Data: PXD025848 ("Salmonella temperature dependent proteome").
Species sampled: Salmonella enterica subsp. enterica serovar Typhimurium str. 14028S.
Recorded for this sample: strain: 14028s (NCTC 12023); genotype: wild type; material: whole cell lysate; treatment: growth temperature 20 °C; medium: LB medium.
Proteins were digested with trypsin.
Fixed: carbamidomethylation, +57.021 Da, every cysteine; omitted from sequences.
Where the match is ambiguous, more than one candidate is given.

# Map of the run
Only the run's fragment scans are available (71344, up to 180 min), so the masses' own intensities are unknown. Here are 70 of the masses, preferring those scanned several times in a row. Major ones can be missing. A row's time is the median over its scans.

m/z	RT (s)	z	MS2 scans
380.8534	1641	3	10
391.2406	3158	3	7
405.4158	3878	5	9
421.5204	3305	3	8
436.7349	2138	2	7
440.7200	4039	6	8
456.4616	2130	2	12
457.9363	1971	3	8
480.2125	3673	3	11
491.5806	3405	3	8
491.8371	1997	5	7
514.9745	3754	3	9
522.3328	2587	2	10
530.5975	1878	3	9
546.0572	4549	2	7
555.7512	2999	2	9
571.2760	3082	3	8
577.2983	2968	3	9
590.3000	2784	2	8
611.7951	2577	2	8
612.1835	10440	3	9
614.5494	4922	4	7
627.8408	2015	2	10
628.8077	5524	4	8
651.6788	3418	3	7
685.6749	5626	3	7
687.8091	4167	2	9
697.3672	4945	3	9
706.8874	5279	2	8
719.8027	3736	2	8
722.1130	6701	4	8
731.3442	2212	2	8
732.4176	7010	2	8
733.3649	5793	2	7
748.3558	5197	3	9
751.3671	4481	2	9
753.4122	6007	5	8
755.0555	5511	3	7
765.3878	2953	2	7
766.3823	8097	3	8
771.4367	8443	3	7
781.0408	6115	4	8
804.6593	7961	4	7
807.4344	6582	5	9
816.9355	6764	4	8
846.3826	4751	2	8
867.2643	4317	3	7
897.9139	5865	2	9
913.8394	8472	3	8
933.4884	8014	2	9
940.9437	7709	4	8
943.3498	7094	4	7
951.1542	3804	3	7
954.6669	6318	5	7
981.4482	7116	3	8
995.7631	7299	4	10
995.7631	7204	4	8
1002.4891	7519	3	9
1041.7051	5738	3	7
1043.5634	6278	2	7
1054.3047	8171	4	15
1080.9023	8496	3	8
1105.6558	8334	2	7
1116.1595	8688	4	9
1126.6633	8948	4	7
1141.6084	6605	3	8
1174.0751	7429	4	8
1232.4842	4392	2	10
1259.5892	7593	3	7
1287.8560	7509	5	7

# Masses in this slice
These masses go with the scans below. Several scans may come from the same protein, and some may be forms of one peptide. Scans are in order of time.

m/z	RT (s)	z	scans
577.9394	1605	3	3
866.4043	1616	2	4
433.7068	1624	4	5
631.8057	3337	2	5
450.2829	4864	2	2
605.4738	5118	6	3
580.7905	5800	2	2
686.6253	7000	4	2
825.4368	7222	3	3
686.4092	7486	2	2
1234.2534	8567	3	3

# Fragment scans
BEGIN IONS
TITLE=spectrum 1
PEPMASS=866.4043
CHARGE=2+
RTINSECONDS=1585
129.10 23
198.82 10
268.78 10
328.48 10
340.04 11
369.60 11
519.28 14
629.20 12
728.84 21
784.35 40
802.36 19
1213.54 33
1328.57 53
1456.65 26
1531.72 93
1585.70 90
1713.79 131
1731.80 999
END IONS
Shortlist:
- AEHRGGSGNFAEDKEK: probable
Labelled peaks: [(519.28, "y4"), (1531.72, "y14"), (1213.54, "b12"), (1328.57, "b13"), (1456.65, "b14"), (728.84, "b14 2+"), (1585.70, "b15"), (129.10, "y1-H2O"), (784.35, "b15-H2O 2+"), (1731.80, "precursor")]

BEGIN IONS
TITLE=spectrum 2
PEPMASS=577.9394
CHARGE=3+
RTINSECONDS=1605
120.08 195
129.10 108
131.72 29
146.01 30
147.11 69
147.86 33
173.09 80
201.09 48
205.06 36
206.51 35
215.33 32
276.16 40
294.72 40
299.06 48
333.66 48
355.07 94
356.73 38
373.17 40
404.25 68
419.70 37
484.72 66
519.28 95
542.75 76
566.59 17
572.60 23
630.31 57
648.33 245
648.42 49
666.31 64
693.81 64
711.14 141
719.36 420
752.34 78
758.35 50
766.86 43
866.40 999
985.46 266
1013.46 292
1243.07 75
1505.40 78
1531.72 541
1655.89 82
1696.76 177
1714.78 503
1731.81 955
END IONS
Shortlist:
- AEHRGGSGNFAEDKEK: secure
Labelled peaks: [(147.11, "y1"), (276.16, "y2"), (404.25, "y3"), (519.28, "y4"), (648.33, "y5"), (719.36, "y6"), (1531.72, "y14"), (201.09, "b2"), (752.34, "b8"), (866.40, "b9"), (1013.46, "b10"), (542.75, "b11 2+"), (129.10, "y1-H2O"), (630.31, "y5-H2O"), (173.09, "a2"), (985.46, "a10"), (1731.81, "precursor"), (373.17, "internal EDK"), (120.08, "F immonium")]

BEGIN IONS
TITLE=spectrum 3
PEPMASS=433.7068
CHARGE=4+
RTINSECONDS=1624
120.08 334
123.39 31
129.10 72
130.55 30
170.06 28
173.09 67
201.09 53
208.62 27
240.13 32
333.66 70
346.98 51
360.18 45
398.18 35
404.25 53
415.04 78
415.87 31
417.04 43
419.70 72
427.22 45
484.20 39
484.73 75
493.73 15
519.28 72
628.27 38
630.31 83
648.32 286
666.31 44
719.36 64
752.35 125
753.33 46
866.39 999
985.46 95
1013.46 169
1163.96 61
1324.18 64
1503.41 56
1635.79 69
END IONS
The same neutral mass as scan 2, at another charge and at about the same time. Shared peaks include that scan's b2, b8, b9, b10, y3, y4, y5 and y6.
Shortlist:
- AEHRGGSGNFAEDKEK: probable
Labelled peaks: [(404.25, "y3"), (519.28, "y4"), (648.32, "y5"), (719.36, "y6"), (360.18, "y6 2+"), (201.09, "b2"), (752.35, "b8"), (866.39, "b9"), (1013.46, "b10"), (129.10, "y1-H2O"), (630.31, "y5-H2O"), (173.09, "a2"), (985.46, "a10"), (120.08, "F immonium")]

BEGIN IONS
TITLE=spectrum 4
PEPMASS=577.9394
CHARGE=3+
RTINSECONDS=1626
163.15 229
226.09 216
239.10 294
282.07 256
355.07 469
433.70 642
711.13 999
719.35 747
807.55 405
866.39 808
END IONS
Shortlist:
- AEHRGGSGNFAEDKEK: uncertain
Labelled peaks: [(719.35, "y6"), (866.39, "b9"), (433.70, "b9 2+")]

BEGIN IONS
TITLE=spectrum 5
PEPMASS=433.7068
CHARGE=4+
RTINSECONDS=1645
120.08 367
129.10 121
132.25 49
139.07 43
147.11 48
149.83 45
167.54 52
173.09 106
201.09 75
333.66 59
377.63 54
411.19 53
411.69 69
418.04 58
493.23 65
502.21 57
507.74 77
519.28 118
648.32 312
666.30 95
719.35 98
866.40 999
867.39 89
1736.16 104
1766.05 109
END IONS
The same precursor as scan 3 and at about the same time. Shared peaks include scan 3's b2, b9, y4, y5 and y6.
Shortlist:
- AEHRGGSGNFAEDKEK: probable
Labelled peaks: [(147.11, "y1"), (519.28, "y4"), (648.32, "y5"), (719.35, "y6"), (201.09, "b2"), (866.40, "b9"), (129.10, "y1-H2O"), (173.09, "a2"), (120.08, "F immonium")]

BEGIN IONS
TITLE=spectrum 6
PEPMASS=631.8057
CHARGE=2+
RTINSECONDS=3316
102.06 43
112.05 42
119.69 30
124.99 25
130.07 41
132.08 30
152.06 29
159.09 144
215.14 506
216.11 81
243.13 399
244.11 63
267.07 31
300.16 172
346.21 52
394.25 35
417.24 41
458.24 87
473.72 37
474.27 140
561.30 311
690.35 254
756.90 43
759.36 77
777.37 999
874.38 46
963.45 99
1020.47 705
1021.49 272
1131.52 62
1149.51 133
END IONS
Shortlist:
- LEGWSESGAQAK: secure
Labelled peaks: [(346.21, "y3"), (417.24, "y4"), (474.27, "y5"), (561.30, "y6"), (690.35, "y7"), (777.37, "y8"), (963.45, "y9"), (1020.47, "y10"), (1149.51, "y11"), (243.13, "b2"), (300.16, "b3"), (759.36, "y8-H2O"), (473.72, "y9-NH3 2+"), (1131.52, "y11-H2O"), (215.14, "a2"), (216.11, "internal GW-CO"), (244.11, "internal GW"), (102.06, "E immonium"), (159.09, "W immonium")]

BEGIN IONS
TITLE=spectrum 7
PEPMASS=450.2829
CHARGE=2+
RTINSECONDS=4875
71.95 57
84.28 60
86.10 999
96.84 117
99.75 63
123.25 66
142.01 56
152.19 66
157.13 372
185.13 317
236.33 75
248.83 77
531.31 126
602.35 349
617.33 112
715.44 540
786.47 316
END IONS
Shortlist:
- IAIADGLVK: secure
Labelled peaks: [(531.31, "y5"), (602.35, "y6"), (715.44, "y7"), (786.47, "y8"), (185.13, "b2"), (157.13, "a2"), (86.10, "L/I immonium")]

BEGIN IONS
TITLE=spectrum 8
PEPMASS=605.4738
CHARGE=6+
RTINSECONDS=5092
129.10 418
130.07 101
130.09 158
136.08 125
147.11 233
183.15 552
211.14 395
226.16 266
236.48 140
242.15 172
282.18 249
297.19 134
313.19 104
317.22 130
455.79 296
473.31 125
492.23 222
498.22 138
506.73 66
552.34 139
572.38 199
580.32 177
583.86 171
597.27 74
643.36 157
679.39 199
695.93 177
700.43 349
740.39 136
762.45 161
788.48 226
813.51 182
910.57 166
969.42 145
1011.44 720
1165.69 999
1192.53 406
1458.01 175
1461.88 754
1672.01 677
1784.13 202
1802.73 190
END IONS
Shortlist: unassigned

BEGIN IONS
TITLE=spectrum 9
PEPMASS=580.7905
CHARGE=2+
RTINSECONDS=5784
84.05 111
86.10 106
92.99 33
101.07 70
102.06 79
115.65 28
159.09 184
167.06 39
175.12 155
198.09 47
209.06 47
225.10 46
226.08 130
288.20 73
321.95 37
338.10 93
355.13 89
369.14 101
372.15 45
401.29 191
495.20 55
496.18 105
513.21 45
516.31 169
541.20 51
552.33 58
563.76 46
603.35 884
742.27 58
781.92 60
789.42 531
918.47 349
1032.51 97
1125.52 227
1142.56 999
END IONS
Shortlist:
- QNEWSDLLR: secure
Labelled peaks: [(175.12, "y1"), (288.20, "y2"), (401.29, "y3"), (516.31, "y4"), (603.35, "y5"), (789.42, "y6"), (918.47, "y7"), (1032.51, "y8"), (372.15, "b3"), (225.10, "b2-H2O"), (226.08, "b2-NH3"), (355.13, "b3-NH3"), (541.20, "b4-NH3"), (101.07, "a1"), (84.05, "E-H2O immonium"), (86.10, "L/I immonium"), (102.06, "E immonium"), (159.09, "W immonium")]

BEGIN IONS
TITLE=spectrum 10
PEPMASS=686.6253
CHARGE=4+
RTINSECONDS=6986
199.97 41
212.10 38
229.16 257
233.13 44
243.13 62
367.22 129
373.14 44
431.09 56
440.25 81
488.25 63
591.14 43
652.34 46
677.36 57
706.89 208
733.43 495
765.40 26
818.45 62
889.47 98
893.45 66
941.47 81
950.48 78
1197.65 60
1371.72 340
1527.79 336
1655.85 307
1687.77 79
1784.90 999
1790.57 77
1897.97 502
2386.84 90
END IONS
Shortlist:
- IRANPDYLRDVVDQELLPYVQVK: probable
Labelled peaks: [(733.43, "y6"), (367.22, "y6 2+"), (706.89, "b12 2+"), (1527.79, "b13"), (1655.85, "b14"), (1784.90, "b15"), (1897.97, "b16"), (229.16, "y2-NH3"), (212.10, "internal NP"), (243.13, "internal EL"), (373.14, "internal DQE"), (488.25, "internal PYVQ")]

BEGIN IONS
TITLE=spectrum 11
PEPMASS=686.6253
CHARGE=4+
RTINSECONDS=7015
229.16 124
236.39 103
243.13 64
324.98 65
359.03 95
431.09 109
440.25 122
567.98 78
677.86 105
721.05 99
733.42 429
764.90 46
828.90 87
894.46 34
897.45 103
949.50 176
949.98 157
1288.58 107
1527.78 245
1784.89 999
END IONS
Same precursor as scan 10 and at about the same time. The peaks in common include scan 10's b13, b15 and y6.
Shortlist:
- IRANPDYLRDVVDQELLPYVQVK: uncertain
Labelled peaks: [(733.42, "y6"), (1527.78, "b13"), (1784.89, "b15"), (949.50, "b16 2+"), (229.16, "y2-NH3"), (243.13, "internal EL")]

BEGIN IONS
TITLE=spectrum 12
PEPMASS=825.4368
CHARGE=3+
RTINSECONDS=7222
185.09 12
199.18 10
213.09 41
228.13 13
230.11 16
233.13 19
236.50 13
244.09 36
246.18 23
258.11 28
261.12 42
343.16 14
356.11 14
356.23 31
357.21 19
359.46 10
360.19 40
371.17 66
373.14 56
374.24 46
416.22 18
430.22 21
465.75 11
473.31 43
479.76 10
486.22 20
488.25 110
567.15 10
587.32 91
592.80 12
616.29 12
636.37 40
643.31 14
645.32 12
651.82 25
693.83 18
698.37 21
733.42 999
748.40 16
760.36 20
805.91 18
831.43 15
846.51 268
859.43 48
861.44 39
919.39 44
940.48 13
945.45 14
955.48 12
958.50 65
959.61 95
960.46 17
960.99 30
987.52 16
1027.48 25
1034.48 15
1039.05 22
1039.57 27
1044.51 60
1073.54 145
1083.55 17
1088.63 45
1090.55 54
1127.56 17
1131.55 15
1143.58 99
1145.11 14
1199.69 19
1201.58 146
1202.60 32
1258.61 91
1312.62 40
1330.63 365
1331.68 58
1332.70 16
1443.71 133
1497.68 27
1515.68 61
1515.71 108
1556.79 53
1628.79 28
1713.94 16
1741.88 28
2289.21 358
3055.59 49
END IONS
Relative to scan 10, the neutral mass is about 269.18 Da lighter. The peaks in common include that scan's y6. Shifted by that mass: scan 10's b13 to 1258.61 (b11 here), b15 to 1515.71 (b13 here), b16 to 1628.79 (b14 here).
Shortlist:
- ANPDYLRDVVDQELLPYVQVK: secure
Labelled peaks: [(246.18, "y2"), (374.24, "y3"), (473.31, "y4"), (636.37, "y5"), (733.42, "y6"), (846.51, "y7"), (1088.63, "y9"), (2289.21, "y19"), (1145.11, "y19 2+"), (1044.51, "b9"), (1143.58, "b10"), (1258.61, "b11"), (693.83, "b12 2+"), (1515.71, "b13"), (1628.79, "b14"), (1741.88, "b15"), (356.23, "y3-H2O"), (357.21, "y3-NH3"), (1027.48, "b9-NH3"), (185.09, "internal PD-CO"), (213.09, "internal PD"), (228.13, "internal VQ"), (230.11, "internal QE-CO"), (233.13, "internal PY-CO"), (244.09, "internal DQ"), (258.11, "internal QE"), (261.12, "internal PY"), (343.16, "internal VDQ"), (360.19, "internal PYV"), (373.14, "internal DQE"), (486.22, "internal DQEL"), (488.25, "internal PYVQ"), (587.32, "internal PYVQV"), (760.36, "internal PDYLRD")]

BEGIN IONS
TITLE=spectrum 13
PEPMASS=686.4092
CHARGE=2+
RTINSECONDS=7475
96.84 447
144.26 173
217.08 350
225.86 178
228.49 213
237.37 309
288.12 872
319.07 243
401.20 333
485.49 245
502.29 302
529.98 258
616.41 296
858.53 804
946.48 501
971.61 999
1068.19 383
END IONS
Shortlist:
- TDALLEIAAITLK: probable
Labelled peaks: [(616.41, "y6"), (858.53, "y8"), (971.61, "y9"), (217.08, "b2"), (288.12, "b3"), (401.20, "b4")]

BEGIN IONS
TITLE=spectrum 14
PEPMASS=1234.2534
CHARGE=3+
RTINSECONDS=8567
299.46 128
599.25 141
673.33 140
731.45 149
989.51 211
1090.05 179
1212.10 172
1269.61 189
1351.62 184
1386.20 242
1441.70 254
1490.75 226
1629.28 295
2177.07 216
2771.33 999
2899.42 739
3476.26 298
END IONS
Shortlist:
- NTQTGNWQAYDMIAEGVSMITTKQNEWSDLLR: uncertain
Labelled peaks: [(1490.75, "y12"), (989.51, "y17 2+"), (2771.33, "y24"), (1386.20, "y24 2+"), (2899.42, "y25"), (1441.70, "y25-NH3 2+"), (599.25, "b6-NH3")]

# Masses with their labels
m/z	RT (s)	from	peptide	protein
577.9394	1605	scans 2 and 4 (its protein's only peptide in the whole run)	AEHRGGSGNFAEDKEK	Cytoplasmic protein (A0A0F6B1B9) (rests on one peptide)
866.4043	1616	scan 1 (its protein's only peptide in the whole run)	AEHRGGSGNFAEDKEK	Cytoplasmic protein (A0A0F6B1B9) (rests on one peptide)
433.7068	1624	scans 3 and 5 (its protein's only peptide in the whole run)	AEHRGGSGNFAEDKEK	Cytoplasmic protein (A0A0F6B1B9) (rests on one peptide)
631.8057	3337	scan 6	LEGWSESGAQAK	ybcJ
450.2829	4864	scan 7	IAIADGLVK	ybcJ
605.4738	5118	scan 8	unknown	-
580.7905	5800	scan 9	QNEWSDLLR	yrbC
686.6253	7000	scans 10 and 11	IRANPDYLRDVVDQELLPYVQVK	yrbC
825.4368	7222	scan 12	ANPDYLRDVVDQELLPYVQVK	yrbC
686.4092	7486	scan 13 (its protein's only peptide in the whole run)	TDALLEIAAITLK	rnt (rests on one peptide)
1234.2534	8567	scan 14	NTQTGNWQAYDMIAEGVSMITTKQNEWSDLLR (uncertain)	yrbC, if the peptide is right

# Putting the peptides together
- Scans 6 and 7: 2 peptides of Uncharacterized protein (ybcJ, A0A0F6AY26). These scans cover residues 20-40 of its 70 residues.
- Scans 9, 10 and 12: 3 peptides of Intermembrane phospholipid transport system binding protein MlaC (yrbC, A0A0F6B797). These scans cover residues 49-71 and 178-186 of its 211 residues. Scans 11 and 14 may belong here too.